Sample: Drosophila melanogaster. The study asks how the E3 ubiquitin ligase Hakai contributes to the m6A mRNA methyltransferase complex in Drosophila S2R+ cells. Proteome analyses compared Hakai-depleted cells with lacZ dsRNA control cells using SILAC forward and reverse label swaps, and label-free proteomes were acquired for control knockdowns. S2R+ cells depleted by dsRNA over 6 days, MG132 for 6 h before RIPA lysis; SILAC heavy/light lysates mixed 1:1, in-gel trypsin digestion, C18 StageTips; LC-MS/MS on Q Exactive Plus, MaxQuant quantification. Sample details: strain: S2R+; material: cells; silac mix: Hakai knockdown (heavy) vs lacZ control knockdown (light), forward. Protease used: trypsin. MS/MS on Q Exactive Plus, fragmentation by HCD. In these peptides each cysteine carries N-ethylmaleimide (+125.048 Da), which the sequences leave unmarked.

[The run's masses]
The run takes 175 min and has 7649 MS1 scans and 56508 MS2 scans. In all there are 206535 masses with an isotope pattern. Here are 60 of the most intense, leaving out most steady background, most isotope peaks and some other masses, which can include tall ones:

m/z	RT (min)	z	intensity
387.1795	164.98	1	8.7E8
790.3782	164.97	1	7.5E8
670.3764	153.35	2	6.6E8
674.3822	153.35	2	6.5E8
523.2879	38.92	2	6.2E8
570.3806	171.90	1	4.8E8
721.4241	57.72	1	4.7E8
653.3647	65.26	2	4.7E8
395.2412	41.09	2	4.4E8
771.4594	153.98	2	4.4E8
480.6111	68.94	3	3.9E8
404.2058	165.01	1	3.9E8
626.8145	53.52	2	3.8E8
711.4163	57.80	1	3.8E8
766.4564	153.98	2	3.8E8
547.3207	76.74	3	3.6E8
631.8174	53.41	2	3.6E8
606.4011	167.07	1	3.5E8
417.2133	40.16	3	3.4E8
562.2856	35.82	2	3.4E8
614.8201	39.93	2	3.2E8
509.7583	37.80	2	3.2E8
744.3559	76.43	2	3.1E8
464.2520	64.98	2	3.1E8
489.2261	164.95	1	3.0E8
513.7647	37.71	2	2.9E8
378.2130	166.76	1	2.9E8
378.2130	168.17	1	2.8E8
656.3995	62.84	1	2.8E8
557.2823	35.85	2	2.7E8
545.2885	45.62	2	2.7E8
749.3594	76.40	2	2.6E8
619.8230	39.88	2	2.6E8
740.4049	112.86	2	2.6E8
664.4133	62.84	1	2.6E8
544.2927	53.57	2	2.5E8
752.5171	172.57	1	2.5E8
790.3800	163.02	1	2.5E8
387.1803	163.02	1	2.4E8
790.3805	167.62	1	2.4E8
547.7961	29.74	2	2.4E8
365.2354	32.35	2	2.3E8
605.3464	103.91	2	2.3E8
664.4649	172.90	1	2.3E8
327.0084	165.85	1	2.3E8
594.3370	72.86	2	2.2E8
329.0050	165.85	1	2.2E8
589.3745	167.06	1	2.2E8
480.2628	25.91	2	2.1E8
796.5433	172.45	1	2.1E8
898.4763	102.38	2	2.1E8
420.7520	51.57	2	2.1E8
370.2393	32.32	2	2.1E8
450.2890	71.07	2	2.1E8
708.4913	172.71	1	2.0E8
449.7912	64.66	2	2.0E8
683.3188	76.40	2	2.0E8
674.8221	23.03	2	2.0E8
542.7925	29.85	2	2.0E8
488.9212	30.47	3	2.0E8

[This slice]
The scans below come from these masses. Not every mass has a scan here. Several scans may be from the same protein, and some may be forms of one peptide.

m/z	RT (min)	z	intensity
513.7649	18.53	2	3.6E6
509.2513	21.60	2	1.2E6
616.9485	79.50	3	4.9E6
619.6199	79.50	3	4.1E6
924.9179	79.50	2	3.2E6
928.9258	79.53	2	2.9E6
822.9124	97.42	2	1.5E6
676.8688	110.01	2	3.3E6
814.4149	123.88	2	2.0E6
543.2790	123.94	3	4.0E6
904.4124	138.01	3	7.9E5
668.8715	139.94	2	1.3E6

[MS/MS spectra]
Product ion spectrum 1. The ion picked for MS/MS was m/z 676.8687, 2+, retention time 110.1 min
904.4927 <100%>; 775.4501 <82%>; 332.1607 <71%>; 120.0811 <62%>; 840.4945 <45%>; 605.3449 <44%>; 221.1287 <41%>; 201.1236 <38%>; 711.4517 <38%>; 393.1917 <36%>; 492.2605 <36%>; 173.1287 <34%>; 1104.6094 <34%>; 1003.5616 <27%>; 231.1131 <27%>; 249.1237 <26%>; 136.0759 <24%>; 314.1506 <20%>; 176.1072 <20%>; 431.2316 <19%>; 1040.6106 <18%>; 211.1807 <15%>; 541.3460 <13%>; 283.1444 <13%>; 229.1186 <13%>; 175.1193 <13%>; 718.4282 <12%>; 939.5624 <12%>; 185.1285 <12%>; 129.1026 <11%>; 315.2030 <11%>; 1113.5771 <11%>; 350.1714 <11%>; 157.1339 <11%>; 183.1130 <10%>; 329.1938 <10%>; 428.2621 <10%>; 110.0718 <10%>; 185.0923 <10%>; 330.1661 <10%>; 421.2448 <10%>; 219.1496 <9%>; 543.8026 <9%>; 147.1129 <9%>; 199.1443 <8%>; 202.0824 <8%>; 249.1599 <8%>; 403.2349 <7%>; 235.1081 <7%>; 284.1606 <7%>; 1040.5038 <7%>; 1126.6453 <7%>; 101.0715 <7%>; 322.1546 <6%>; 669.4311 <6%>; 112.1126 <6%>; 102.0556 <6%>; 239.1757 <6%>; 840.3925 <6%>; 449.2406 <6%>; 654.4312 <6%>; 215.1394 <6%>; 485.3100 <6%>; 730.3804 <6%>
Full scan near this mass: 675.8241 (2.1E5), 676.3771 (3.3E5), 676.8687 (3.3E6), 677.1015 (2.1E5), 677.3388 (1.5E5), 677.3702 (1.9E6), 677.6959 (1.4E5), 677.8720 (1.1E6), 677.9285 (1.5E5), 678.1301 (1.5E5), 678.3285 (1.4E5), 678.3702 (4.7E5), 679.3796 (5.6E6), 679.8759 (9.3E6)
Hits: {"FTTVEGLLVAM(+15.99)R": "99%"}
Protein: Zinc finger protein ZPR1 (Zpr1, Q9W379)
Peaks accounted for: 175.1193 y1; 322.1546 y2; 393.1917 y3; 492.2605 y4; 605.3449 y5; 718.4282 y6; 775.4501 y7; 904.4927 y8; 1003.5616 y9; 1104.6094 y10; 249.1237 b2; 350.1714 b3; 449.2406 b4; 329.1938 y3-CH4SO; 428.2621 y4-CH4SO; 541.3460 y5-CH4SO; 654.4312 y6-CH4SO; 711.4517 y7-CH4SO; 840.4945 y8-CH4SO; 939.5624 y9-CH4SO; 1040.6106 y10-CH4SO; 543.8026 y10-H2O²⁺; 231.1131 b2-H2O; 332.1607 b3-H2O; 431.2316 b4-H2O; 730.3804 b7-H2O; 221.1287 a2; 421.2448 a4; 173.1287 internal-TV-CO; 183.1130 internal-TV-H2O; 201.1236 internal-TV; 229.1186 internal-VE; 330.1661 internal-TVE; 102.0556 immonium E; 120.0811 immonium F

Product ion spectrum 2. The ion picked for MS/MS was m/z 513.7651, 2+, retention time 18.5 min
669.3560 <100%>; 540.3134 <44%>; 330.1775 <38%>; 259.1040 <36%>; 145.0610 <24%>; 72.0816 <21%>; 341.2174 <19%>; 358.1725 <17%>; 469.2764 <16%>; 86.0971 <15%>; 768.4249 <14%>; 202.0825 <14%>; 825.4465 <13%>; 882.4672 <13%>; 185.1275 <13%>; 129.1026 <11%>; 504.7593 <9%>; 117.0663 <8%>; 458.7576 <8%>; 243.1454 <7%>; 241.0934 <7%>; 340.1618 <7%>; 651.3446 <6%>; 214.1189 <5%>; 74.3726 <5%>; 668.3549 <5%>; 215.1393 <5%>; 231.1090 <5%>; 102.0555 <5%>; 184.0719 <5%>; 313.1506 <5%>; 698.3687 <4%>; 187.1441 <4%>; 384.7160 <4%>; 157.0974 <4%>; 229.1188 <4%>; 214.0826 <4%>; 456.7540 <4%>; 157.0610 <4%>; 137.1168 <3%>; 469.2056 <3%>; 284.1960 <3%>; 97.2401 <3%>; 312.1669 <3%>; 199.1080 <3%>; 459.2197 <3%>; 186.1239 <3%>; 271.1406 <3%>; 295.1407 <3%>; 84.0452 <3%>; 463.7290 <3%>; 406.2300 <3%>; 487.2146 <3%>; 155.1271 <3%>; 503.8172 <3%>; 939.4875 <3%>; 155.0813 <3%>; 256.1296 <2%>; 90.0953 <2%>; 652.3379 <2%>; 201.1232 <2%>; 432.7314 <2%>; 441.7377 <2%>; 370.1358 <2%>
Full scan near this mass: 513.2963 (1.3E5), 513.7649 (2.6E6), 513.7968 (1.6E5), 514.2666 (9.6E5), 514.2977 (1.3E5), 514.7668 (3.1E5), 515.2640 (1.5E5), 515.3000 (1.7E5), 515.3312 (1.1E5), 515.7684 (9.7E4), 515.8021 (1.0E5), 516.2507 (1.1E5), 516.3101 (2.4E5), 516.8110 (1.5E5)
Hits: {"SGGGVEAQGVR(+10.01)": "99%"}
Protein: Zinc finger protein ZPR1 (Zpr1, Q9W379)
Peaks accounted for: 185.1275 y1; 284.1960 y2; 341.2174 y3; 469.2764 y4; 540.3134 y5; 669.3560 y6; 768.4249 y7; 384.7160 y7²⁺; 825.4465 y8; 882.4672 y9; 441.7377 y9²⁺; 939.4875 y10; 145.0610 b2; 202.0825 b3; 259.1040 b4; 358.1725 b5; 487.2146 b6; 651.3446 y6-H2O; 432.7314 y9-H2O²⁺; 184.0719 b3-H2O; 241.0934 b4-H2O; 340.1618 b5-H2O; 469.2056 b6-H2O; 117.0663 a2; 231.1090 a4; 330.1775 a5; 459.2197 a6; 504.7593 p-H2O²⁺; 129.1026 internal-GV-CO; 157.0974 internal-GV; 201.1232 internal-VE-CO; 214.1189 internal-GGV; 229.1188 internal-VE; 271.1406 internal-GGGV; 72.0816 immonium V; 84.0452 immonium E-H2O; 102.0555 immonium E

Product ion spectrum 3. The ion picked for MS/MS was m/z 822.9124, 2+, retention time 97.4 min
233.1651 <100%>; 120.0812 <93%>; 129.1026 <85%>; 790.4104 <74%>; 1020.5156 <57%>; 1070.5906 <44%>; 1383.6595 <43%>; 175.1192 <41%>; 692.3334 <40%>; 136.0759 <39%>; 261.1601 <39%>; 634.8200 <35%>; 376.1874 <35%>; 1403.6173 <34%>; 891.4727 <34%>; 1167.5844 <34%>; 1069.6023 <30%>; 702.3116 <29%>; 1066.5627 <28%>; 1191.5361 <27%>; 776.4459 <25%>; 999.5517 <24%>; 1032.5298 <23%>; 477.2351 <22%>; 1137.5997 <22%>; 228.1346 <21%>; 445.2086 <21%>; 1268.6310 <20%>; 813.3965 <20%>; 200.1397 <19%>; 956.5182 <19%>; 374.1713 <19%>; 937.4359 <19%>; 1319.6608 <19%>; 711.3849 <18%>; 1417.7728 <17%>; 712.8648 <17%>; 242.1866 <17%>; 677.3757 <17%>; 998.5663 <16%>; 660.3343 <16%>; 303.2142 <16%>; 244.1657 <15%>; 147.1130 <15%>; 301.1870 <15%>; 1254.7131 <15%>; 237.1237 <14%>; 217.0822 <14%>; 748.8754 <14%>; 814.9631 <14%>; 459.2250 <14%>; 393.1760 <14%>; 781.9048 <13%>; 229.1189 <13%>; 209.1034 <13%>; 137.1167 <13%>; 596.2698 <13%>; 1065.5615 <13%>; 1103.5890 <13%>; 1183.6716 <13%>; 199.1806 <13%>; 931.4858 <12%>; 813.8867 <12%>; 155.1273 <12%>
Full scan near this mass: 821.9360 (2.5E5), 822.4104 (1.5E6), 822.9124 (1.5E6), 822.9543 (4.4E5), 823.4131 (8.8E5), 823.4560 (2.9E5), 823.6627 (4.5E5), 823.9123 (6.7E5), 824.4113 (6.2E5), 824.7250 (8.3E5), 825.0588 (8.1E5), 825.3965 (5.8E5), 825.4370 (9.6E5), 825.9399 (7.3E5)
Hits: {"FLDTFEDVM(+15.99)NLKR selected as M+1": "99%"}
Protein: Zinc finger protein ZPR1 (Zpr1, Q9W379)
Peaks accounted for: 175.1192 y1; 303.2142 y2; 677.3757 y5; 776.4459 y6; 891.4727 y7; 1020.5156 y8; 1167.5844 y9; 1268.6310 y10; 634.8200 y10²⁺; 1383.6595 y11; 692.3334 y11²⁺; 748.8754 y12²⁺; 261.1601 b2; 376.1874 b3; 477.2351 b4; 956.5182 y8-CH4SO; 1103.5890 y9-CH4SO; 1319.6608 y11-CH4SO; 660.3343 y11-CH4SO²⁺; 459.2250 b4-H2O; 233.1651 a2; 790.4104 p-CH4SO²⁺; 813.3965 p-H2O²⁺; 200.1397 internal-NL-CO; 217.0822 internal-DT; 228.1346 internal-NL; 229.1189 internal-LD; 242.1866 internal-LK; 120.0812 immonium F

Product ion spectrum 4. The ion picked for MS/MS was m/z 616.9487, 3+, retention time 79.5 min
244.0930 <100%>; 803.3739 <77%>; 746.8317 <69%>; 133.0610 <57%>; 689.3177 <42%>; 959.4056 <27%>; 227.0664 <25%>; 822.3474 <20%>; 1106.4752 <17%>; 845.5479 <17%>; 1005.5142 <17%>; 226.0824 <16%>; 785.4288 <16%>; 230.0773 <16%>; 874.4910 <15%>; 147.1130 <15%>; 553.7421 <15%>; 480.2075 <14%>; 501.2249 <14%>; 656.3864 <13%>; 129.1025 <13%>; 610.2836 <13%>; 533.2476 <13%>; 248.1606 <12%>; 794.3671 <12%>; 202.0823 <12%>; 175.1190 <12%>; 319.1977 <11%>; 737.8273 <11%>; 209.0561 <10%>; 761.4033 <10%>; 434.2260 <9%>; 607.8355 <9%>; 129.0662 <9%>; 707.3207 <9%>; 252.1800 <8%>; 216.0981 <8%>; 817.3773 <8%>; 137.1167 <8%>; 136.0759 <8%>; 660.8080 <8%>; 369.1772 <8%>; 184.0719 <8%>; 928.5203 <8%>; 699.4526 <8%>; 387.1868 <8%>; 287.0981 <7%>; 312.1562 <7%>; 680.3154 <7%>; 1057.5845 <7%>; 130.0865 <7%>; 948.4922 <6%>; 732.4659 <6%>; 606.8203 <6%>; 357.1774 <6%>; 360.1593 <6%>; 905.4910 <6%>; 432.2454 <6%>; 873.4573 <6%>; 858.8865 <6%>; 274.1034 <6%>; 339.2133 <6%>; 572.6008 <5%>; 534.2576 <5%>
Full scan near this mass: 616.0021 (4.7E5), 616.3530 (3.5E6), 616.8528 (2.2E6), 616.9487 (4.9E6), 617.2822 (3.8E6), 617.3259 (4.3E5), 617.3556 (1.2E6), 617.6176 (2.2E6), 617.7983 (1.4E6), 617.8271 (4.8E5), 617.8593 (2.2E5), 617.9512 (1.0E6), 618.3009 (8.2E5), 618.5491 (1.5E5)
Hits: {"DQLDGTLFHDSADDATK": "99%"}
Protein: Zinc finger protein ZPR1 (Zpr1, Q9W379)
Peaks accounted for: 147.1130 y1; 248.1606 y2; 319.1977 y3; 434.2260 y4; 707.3207 y7; 822.3474 y8; 959.4056 y9; 480.2075 y9²⁺; 1106.4752 y10; 553.7421 y10²⁺; 610.2836 y11²⁺; 660.8080 y12²⁺; 689.3177 y13²⁺; 746.8317 y14²⁺; 803.3739 y15²⁺; 244.0930 b2; 357.1774 b3; 129.1025 y1-H2O; 130.0865 y1-NH3; 680.3154 y13-H2O²⁺; 737.8273 y14-H2O²⁺; 794.3671 y15-H2O²⁺; 858.8865 y16-NH3²⁺; 226.0824 b2-H2O; 227.0664 b2-NH3; 216.0981 a2; 274.1034 internal-DGT; 387.1868 internal-LDGT
Likely interfering peptide: FRNDLLNIAR [z=2] - 175.1190 y1; 533.2476 b4; 699.4526 y6; 873.4573 b7; 928.5203 y8; 1057.5845 b9

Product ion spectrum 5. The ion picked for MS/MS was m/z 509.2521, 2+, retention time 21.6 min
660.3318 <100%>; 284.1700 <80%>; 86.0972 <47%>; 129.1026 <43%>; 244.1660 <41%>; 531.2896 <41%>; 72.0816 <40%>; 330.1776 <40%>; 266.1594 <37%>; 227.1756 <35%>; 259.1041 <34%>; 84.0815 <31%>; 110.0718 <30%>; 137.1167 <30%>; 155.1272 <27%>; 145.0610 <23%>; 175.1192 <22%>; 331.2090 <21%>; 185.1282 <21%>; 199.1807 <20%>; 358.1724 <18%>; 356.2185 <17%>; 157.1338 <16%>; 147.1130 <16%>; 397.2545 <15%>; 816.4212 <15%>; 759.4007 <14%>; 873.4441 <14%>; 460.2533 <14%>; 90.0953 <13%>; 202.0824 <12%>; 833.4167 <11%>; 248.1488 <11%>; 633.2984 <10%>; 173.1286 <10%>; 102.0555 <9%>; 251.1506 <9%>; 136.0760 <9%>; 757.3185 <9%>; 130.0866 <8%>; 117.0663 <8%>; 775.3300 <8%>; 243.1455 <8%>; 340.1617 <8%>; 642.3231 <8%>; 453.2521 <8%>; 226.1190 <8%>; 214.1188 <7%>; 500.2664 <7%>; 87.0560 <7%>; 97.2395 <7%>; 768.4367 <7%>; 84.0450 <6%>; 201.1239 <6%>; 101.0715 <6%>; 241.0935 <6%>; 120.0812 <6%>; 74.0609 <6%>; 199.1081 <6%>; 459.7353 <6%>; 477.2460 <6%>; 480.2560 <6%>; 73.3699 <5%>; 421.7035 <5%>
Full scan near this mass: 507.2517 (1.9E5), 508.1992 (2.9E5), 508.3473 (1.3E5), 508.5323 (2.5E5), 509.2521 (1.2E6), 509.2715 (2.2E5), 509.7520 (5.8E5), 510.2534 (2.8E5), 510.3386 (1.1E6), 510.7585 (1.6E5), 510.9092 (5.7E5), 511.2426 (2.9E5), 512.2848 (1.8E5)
Relative to scan 2, the neutral mass is about 9.03 Da lighter. The peaks in common include that scan's b2, b3, b4 and b5. Shifted by that mass: that scan's y4 to 460.2533, y5 to 531.2896, y6 to 660.3318, y7 to 759.4007, y8 to 816.4212.
Hits: {"SGGGVEAQ(+0.98)GVR": "99%"}
Protein: Zinc finger protein ZPR1 (Zpr1, Q9W379)
Peaks accounted for: 175.1192 y1; 331.2090 y3; 460.2533 y4; 531.2896 y5; 660.3318 y6; 759.4007 y7; 816.4212 y8; 873.4441 y9; 145.0610 b2; 202.0824 b3; 259.1041 b4; 358.1724 b5; 642.3231 y6-H2O; 241.0935 b4-H2O; 340.1617 b5-H2O; 117.0663 a2; 330.1776 a5; 214.1188 internal-GGV; 72.0816 immonium V; 84.0450 immonium E-H2O; 102.0555 immonium E

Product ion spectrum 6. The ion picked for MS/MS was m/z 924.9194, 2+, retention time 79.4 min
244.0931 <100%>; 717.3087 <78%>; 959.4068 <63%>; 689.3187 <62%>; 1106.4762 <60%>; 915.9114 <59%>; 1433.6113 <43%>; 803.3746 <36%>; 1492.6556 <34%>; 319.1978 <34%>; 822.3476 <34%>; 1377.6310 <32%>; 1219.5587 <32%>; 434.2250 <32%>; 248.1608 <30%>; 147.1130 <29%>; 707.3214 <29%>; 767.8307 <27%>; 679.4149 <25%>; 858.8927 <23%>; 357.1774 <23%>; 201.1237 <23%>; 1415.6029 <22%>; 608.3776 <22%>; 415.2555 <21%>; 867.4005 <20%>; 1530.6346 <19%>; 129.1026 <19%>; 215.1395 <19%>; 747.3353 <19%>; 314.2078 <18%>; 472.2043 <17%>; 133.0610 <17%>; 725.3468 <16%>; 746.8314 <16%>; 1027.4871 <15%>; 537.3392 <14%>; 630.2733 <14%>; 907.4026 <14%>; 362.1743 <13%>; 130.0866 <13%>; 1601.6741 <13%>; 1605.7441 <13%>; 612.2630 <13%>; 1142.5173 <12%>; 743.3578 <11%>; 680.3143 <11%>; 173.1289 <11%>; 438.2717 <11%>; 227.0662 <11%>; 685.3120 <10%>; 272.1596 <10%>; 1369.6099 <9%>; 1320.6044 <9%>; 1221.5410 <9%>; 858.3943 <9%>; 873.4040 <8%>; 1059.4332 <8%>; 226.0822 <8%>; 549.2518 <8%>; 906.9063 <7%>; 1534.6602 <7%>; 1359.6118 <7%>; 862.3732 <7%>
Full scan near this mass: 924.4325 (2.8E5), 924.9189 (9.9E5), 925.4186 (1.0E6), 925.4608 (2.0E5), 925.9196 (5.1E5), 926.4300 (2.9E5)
The same neutral mass as scan 4, in a different charge state and at about the same time. The peaks in common include that scan's y4, y7, y8, y9, y10, y13²⁺, y14²⁺ and y15²⁺.
Hits: {"DQLDGTLFHDSADDATK": "99%"}
Protein: Zinc finger protein ZPR1 (Zpr1, Q9W379)
Peaks accounted for: 147.1130 y1; 248.1608 y2; 319.1978 y3; 434.2250 y4; 549.2518 y5; 707.3214 y7; 822.3476 y8; 959.4068 y9; 1106.4762 y10; 1219.5587 y11; 1320.6044 y12; 1377.6310 y13; 689.3187 y13²⁺; 1492.6556 y14; 746.8314 y14²⁺; 1605.7441 y15; 803.3746 y15²⁺; 867.4005 y16²⁺; 244.0931 b2; 357.1774 b3; 472.2043 b4; 630.2733 b6; 743.3578 b7; 1027.4871 b9; 1142.5173 b10; 1415.6029 b13; 1530.6346 b14; 1601.6741 b15; 129.1026 y1-H2O; 130.0866 y1-NH3; 1359.6118 y13-H2O; 680.3143 y13-H2O²⁺; 858.3943 y16-H2O²⁺; 858.8927 y16-NH3²⁺; 226.0822 b2-H2O; 227.0662 b2-NH3; 612.2630 b6-H2O; 725.3468 b7-H2O; 873.4040 b8-NH3; 915.9114 p-H2O²⁺; 215.1395 internal-TL; 272.1596 internal-GTL; 747.3353 y14²⁺ isotope

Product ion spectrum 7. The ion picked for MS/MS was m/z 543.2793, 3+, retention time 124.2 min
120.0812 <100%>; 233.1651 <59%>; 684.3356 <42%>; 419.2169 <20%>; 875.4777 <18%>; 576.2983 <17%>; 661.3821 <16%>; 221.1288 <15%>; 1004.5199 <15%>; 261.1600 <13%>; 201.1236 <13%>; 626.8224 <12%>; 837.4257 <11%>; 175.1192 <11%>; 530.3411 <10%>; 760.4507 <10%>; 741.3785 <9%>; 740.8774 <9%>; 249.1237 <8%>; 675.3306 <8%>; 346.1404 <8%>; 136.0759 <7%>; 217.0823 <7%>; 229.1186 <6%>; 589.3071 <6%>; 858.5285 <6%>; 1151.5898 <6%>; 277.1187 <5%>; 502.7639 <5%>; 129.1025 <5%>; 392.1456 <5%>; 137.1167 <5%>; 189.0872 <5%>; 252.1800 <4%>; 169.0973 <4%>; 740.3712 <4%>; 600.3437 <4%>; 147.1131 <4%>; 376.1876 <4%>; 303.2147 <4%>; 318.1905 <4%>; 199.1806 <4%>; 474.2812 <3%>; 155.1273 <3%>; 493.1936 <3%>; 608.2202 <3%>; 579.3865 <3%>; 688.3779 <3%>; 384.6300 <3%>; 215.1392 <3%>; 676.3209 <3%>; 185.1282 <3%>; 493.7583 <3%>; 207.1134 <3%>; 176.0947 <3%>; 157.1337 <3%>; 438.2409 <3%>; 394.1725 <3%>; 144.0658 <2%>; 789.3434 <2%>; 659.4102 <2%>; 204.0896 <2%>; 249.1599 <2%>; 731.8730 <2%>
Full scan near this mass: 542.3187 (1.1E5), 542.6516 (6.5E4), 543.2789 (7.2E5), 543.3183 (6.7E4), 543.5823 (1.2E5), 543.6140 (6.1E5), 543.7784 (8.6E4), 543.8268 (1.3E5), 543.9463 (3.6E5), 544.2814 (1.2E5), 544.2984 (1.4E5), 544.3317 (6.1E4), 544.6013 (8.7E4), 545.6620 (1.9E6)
Hits: {"FLDTFEDVMNLKR": "99%"}
Protein: Zinc finger protein ZPR1 (Zpr1, Q9W379)
Peaks accounted for: 175.1192 y1; 303.2147 y2; 530.3411 y4; 661.3821 y5; 760.4507 y6; 875.4777 y7; 438.2409 y7²⁺; 1004.5199 y8; 502.7639 y8²⁺; 1151.5898 y9; 576.2983 y9²⁺; 626.8224 y10²⁺; 684.3356 y11²⁺; 740.8774 y12²⁺; 261.1600 b2; 376.1876 b3; 493.7583 y8-H2O²⁺; 675.3306 y11-H2O²⁺; 731.8730 y12-H2O²⁺; 233.1651 a2; 189.0872 internal-DT-CO; 201.1236 internal-LD-CO; 217.0823 internal-DT; 221.1288 internal-TF-CO; 229.1186 internal-LD; 249.1237 internal-TF; 277.1187 internal-FE; 392.1456 internal-FED; 493.1936 internal-DTFE; 120.0812 immonium F; 741.3785 y12²⁺ isotope

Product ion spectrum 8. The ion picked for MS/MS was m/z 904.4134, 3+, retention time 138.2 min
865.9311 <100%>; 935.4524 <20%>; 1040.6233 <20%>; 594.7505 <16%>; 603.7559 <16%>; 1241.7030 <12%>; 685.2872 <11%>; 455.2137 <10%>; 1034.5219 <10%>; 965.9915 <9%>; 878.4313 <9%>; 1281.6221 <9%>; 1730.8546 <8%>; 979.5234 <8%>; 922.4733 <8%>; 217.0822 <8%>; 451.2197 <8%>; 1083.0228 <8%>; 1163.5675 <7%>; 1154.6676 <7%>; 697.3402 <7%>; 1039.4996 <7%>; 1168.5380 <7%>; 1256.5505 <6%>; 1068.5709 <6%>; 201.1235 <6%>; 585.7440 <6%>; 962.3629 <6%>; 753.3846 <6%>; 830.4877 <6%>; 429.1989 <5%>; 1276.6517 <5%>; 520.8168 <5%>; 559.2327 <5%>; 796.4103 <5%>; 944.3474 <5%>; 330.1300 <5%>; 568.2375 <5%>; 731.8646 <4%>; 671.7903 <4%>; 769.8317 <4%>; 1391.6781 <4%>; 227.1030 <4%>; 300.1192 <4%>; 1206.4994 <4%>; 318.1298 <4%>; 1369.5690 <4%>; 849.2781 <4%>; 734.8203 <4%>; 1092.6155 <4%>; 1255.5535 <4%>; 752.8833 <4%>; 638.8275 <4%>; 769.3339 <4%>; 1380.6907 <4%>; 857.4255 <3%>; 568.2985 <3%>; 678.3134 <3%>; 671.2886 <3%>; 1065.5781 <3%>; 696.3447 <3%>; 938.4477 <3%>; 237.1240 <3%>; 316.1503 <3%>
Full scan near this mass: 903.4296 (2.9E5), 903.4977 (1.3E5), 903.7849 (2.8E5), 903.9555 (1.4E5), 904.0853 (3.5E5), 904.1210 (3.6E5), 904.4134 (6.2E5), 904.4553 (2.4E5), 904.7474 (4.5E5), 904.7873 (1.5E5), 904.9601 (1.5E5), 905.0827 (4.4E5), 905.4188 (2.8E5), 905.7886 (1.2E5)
Hits: {"SETCSM(+15.99)SIPELDLEVGPHALCGR selected as M+1": "99%"}
Protein: Zinc finger protein ZPR1 (Zpr1, Q9W379)
Peaks accounted for: 878.4313 y7; 935.4524 y8; 1034.5219 y9; 1163.5675 y10; 1276.6517 y11; 638.8275 y11²⁺; 1391.6781 y12; 696.3447 y12²⁺; 752.8833 y13²⁺; 1730.8546 y15; 865.9311 y15²⁺; 922.4733 y16²⁺; 965.9915 y17²⁺; 1039.4996 y18²⁺; 1083.0228 y19²⁺; 217.0822 b2; 318.1298 b3; 857.4255 y15-NH3²⁺; 300.1192 b3-H2O; 849.2781 b7-H2O; 962.3629 b8-H2O; 1255.5535 b11-CH4SO; 201.1235 internal-SI; 227.1030 internal-PE; 455.2137 internal-PELD; 568.2985 internal-PELDL; 697.3402 internal-PELDLE; 753.3846 y13²⁺ isotope; 1256.5505 b11-CH4SO isotope

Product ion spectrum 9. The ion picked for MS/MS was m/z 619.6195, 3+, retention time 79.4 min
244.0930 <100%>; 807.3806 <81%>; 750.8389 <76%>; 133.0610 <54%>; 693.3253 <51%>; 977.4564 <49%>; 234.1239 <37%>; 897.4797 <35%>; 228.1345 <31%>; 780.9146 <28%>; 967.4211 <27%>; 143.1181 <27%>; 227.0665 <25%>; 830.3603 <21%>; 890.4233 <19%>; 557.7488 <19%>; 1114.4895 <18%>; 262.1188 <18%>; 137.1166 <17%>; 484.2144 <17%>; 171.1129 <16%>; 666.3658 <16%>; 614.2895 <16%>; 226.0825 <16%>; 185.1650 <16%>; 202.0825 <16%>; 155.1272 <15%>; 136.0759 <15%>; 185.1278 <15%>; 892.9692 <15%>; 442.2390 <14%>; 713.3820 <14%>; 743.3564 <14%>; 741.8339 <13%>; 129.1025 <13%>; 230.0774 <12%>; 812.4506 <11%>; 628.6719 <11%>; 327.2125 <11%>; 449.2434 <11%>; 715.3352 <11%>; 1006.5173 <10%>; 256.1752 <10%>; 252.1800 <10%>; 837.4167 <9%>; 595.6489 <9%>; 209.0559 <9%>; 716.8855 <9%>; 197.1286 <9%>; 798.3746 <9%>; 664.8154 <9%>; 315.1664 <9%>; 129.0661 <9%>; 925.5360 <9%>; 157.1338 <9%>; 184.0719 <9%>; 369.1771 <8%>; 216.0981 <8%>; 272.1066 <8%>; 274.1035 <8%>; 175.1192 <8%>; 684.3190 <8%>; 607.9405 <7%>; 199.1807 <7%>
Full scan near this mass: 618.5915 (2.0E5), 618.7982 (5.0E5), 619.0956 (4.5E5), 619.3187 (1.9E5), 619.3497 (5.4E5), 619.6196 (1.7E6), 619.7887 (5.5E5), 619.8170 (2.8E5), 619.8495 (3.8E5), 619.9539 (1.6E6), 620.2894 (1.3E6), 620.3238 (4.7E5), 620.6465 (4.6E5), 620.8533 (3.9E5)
Relative to scan 4, this peptide measures about 8.01 Da heavier. Recurring here: that scan's b2. Moved by the same mass: scan 4's y1 to 155.1272, y2 to 256.1752, y3 to 327.2125, y4 to 442.2390, y7 to 715.3352.
Hits: {"DQLDGTLFHDSADDATK(+8.01)": "99%"}
Protein: Zinc finger protein ZPR1 (Zpr1, Q9W379)
Peaks accounted for: 155.1272 y1; 256.1752 y2; 327.2125 y3; 442.2390 y4; 715.3352 y7; 830.3603 y8; 967.4211 y9; 484.2144 y9²⁺; 1114.4895 y10; 557.7488 y10²⁺; 614.2895 y11²⁺; 664.8154 y12²⁺; 693.3253 y13²⁺; 750.8389 y14²⁺; 807.3806 y15²⁺; 244.0930 b2; 743.3564 b7; 890.4233 b8; 137.1166 y1-H2O; 684.3190 y13-H2O²⁺; 741.8339 y14-H2O²⁺; 798.3746 y15-H2O²⁺; 226.0825 b2-H2O; 227.0665 b2-NH3; 216.0981 a2; 274.1035 internal-DGT

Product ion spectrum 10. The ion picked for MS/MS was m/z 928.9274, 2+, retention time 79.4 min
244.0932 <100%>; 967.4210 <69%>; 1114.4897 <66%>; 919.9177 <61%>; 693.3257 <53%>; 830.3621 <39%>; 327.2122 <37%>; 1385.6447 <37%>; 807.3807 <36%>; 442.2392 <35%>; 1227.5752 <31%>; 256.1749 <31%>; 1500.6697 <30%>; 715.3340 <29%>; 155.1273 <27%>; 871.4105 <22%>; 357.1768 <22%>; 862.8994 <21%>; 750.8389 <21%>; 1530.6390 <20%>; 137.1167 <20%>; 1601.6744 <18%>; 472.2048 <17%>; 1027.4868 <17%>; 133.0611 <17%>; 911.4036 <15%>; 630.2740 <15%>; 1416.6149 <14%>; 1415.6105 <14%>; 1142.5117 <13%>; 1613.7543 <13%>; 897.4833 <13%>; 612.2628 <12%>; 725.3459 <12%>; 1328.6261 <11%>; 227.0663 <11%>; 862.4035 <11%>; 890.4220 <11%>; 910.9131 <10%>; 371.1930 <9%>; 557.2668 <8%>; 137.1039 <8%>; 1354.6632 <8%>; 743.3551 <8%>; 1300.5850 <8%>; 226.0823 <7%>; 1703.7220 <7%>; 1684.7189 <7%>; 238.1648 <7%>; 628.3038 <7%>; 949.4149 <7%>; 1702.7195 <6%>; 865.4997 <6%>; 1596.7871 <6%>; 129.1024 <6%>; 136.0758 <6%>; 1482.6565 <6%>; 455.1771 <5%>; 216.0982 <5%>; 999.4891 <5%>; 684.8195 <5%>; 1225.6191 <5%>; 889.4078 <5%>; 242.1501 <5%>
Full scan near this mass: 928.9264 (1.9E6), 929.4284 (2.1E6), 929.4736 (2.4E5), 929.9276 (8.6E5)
The same neutral mass as scan 9, in a different charge state and at about the same time. Shared peaks include that scan's y4, y7, y8, y9, y10, y13²⁺, y14²⁺ and y15²⁺.
Hits: {"DQLDGTLFHDSADDATK(+8.01)": "99%"}
Protein: Zinc finger protein ZPR1 (Zpr1, Q9W379)
Peaks accounted for: 155.1273 y1; 256.1749 y2; 327.2122 y3; 442.2392 y4; 557.2668 y5; 628.3038 y6; 715.3340 y7; 830.3621 y8; 967.4210 y9; 1114.4897 y10; 1227.5752 y11; 1328.6261 y12; 1385.6447 y13; 693.3257 y13²⁺; 1500.6697 y14; 750.8389 y14²⁺; 1613.7543 y15; 807.3807 y15²⁺; 871.4105 y16²⁺; 244.0932 b2; 357.1768 b3; 472.2048 b4; 630.2740 b6; 743.3551 b7; 890.4220 b8; 1027.4868 b9; 1142.5117 b10; 1300.5850 b12; 1415.6105 b13; 1530.6390 b14; 1601.6744 b15; 1702.7195 b16; 137.1167 y1-H2O; 238.1648 y2-H2O; 949.4149 y9-H2O; 1482.6565 y14-H2O; 862.4035 y16-H2O²⁺; 862.8994 y16-NH3²⁺; 226.0823 b2-H2O; 227.0663 b2-NH3; 455.1771 b4-NH3; 612.2628 b6-H2O; 725.3459 b7-H2O; 1684.7189 b16-H2O; 216.0982 a2; 999.4891 a9; 919.9177 p-H2O²⁺; 242.1501 internal-QL; 1416.6149 b13 isotope; 1703.7220 b16 isotope

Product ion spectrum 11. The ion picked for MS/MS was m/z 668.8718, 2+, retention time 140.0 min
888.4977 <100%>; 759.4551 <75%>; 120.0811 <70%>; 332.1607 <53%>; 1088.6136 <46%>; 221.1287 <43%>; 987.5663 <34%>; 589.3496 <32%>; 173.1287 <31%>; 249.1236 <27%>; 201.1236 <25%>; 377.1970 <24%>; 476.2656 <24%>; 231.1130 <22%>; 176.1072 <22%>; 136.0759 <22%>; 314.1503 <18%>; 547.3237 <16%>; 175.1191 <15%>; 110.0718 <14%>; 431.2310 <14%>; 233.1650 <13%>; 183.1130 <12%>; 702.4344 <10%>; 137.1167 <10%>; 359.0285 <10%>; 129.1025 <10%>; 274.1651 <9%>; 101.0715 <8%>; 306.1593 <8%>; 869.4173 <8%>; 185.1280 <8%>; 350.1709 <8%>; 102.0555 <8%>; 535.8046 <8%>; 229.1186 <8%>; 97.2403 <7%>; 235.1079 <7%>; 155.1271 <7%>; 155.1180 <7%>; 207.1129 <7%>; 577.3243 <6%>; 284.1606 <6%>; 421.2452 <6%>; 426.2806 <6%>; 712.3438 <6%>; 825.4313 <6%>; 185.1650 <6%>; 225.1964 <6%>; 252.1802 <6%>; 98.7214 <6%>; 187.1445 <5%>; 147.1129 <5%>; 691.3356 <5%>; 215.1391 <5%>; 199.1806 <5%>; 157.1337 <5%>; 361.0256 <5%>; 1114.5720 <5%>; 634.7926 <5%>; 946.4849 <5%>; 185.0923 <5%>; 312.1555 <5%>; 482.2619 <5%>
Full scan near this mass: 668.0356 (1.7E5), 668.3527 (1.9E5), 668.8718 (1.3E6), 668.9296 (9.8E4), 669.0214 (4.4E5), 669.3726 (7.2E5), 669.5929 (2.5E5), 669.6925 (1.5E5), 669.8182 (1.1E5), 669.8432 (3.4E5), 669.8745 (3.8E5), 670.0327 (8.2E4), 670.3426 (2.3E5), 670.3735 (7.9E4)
Relative to scan 1, this peptide measures about 15.99 Da lighter. Shared peaks include that scan's b2, b3 and y1. Moved by the same mass: scan 1's y2 to 306.1593, y3 to 377.1970, y4 to 476.2656, y5 to 589.3496, y6 to 702.4344.
Hits: {"FTTVEGLLVAMR": "99%"}
Protein: Zinc finger protein ZPR1 (Zpr1, Q9W379)
Peaks accounted for: 175.1191 y1; 306.1593 y2; 377.1970 y3; 476.2656 y4; 589.3496 y5; 702.4344 y6; 759.4551 y7; 888.4977 y8; 987.5663 y9; 1088.6136 y10; 249.1236 b2; 350.1709 b3; 535.8046 y10-H2O²⁺; 231.1130 b2-H2O; 332.1607 b3-H2O; 431.2310 b4-H2O; 221.1287 a2; 173.1287 internal-TV-CO; 183.1130 internal-TV-H2O; 201.1236 internal-TV; 229.1186 internal-VE; 102.0555 immonium E; 120.0811 immonium F

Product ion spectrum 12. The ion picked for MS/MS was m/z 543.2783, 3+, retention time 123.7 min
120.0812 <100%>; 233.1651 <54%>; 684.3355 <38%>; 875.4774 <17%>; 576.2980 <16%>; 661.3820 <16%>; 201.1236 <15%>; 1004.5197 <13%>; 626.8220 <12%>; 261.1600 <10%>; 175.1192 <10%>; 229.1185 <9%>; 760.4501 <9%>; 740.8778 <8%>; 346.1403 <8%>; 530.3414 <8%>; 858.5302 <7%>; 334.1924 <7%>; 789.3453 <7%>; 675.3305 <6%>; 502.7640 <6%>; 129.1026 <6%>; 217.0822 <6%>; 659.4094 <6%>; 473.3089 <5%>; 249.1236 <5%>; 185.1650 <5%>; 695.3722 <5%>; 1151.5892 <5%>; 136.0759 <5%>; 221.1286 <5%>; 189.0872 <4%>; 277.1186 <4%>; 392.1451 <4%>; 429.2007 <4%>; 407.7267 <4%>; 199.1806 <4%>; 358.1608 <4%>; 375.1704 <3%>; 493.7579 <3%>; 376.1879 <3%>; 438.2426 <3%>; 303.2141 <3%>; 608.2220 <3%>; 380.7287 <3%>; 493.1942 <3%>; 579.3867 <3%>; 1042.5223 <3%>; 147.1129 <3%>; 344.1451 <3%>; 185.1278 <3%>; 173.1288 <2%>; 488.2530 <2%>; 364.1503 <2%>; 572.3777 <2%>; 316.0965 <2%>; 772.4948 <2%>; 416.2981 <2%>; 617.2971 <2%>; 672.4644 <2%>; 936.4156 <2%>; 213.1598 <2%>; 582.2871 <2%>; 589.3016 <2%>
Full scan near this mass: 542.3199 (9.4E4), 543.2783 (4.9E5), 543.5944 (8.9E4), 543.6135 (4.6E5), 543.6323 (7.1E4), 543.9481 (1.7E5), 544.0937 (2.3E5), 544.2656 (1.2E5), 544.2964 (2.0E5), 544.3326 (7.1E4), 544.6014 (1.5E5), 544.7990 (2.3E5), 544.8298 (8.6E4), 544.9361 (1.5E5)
Same precursor as scan 7 and at about the same time. Shared peaks include scan 7's y7²⁺, y8, y8²⁺, y9, y9²⁺, y10²⁺, y11²⁺ and y12²⁺.
Hits: {"FLDTFEDVMNLKR": "99%"}
Protein: Zinc finger protein ZPR1 (Zpr1, Q9W379)
Peaks accounted for: 175.1192 y1; 303.2141 y2; 416.2981 y3; 530.3414 y4; 661.3820 y5; 760.4501 y6; 380.7287 y6²⁺; 875.4774 y7; 438.2426 y7²⁺; 1004.5197 y8; 502.7640 y8²⁺; 1151.5892 y9; 576.2980 y9²⁺; 626.8220 y10²⁺; 684.3355 y11²⁺; 740.8778 y12²⁺; 261.1600 b2; 376.1879 b3; 493.7579 y8-H2O²⁺; 675.3305 y11-H2O²⁺; 233.1651 a2; 189.0872 internal-DT-CO; 201.1236 internal-LD-CO; 217.0822 internal-DT; 221.1286 internal-TF-CO; 229.1185 internal-LD; 249.1236 internal-TF; 277.1186 internal-FE; 344.1451 internal-EDV; 346.1403 internal-DTF-H2O; 364.1503 internal-DTF; 392.1451 internal-FED; 493.1942 internal-DTFE; 120.0812 immonium F

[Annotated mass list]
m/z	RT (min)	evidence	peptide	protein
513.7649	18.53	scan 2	SGGGVEAQGVR(+10.01)	Zpr1
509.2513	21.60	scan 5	SGGGVEAQ(+0.98)GVR	Zpr1
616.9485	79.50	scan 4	DQLDGTLFHDSADDATK	Zpr1
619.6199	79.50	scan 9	DQLDGTLFHDSADDATK(+8.01)	Zpr1
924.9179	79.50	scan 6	DQLDGTLFHDSADDATK	Zpr1
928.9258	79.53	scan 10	DQLDGTLFHDSADDATK(+8.01)	Zpr1
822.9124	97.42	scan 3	FLDTFEDVM(+15.99)NLKR selected as M+1	Zpr1
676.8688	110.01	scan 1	FTTVEGLLVAM(+15.99)R	Zpr1
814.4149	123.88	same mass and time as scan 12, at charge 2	FLDTFEDVMNLKR	Zpr1
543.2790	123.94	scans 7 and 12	FLDTFEDVMNLKR	Zpr1
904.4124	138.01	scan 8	SETCSM(+15.99)SIPELDLEVGPHALCGR selected as M+1	Zpr1
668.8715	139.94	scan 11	FTTVEGLLVAMR	Zpr1

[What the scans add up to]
- Scans 1, 2, 3, 4, 5, 6, 7, 8, 9, 10, 11 and 12: 5 peptides of Zinc finger protein ZPR1 (Zpr1, Q9W379). These scans cover residues 302-312, 330-381 and 387-399 of its 457 residues.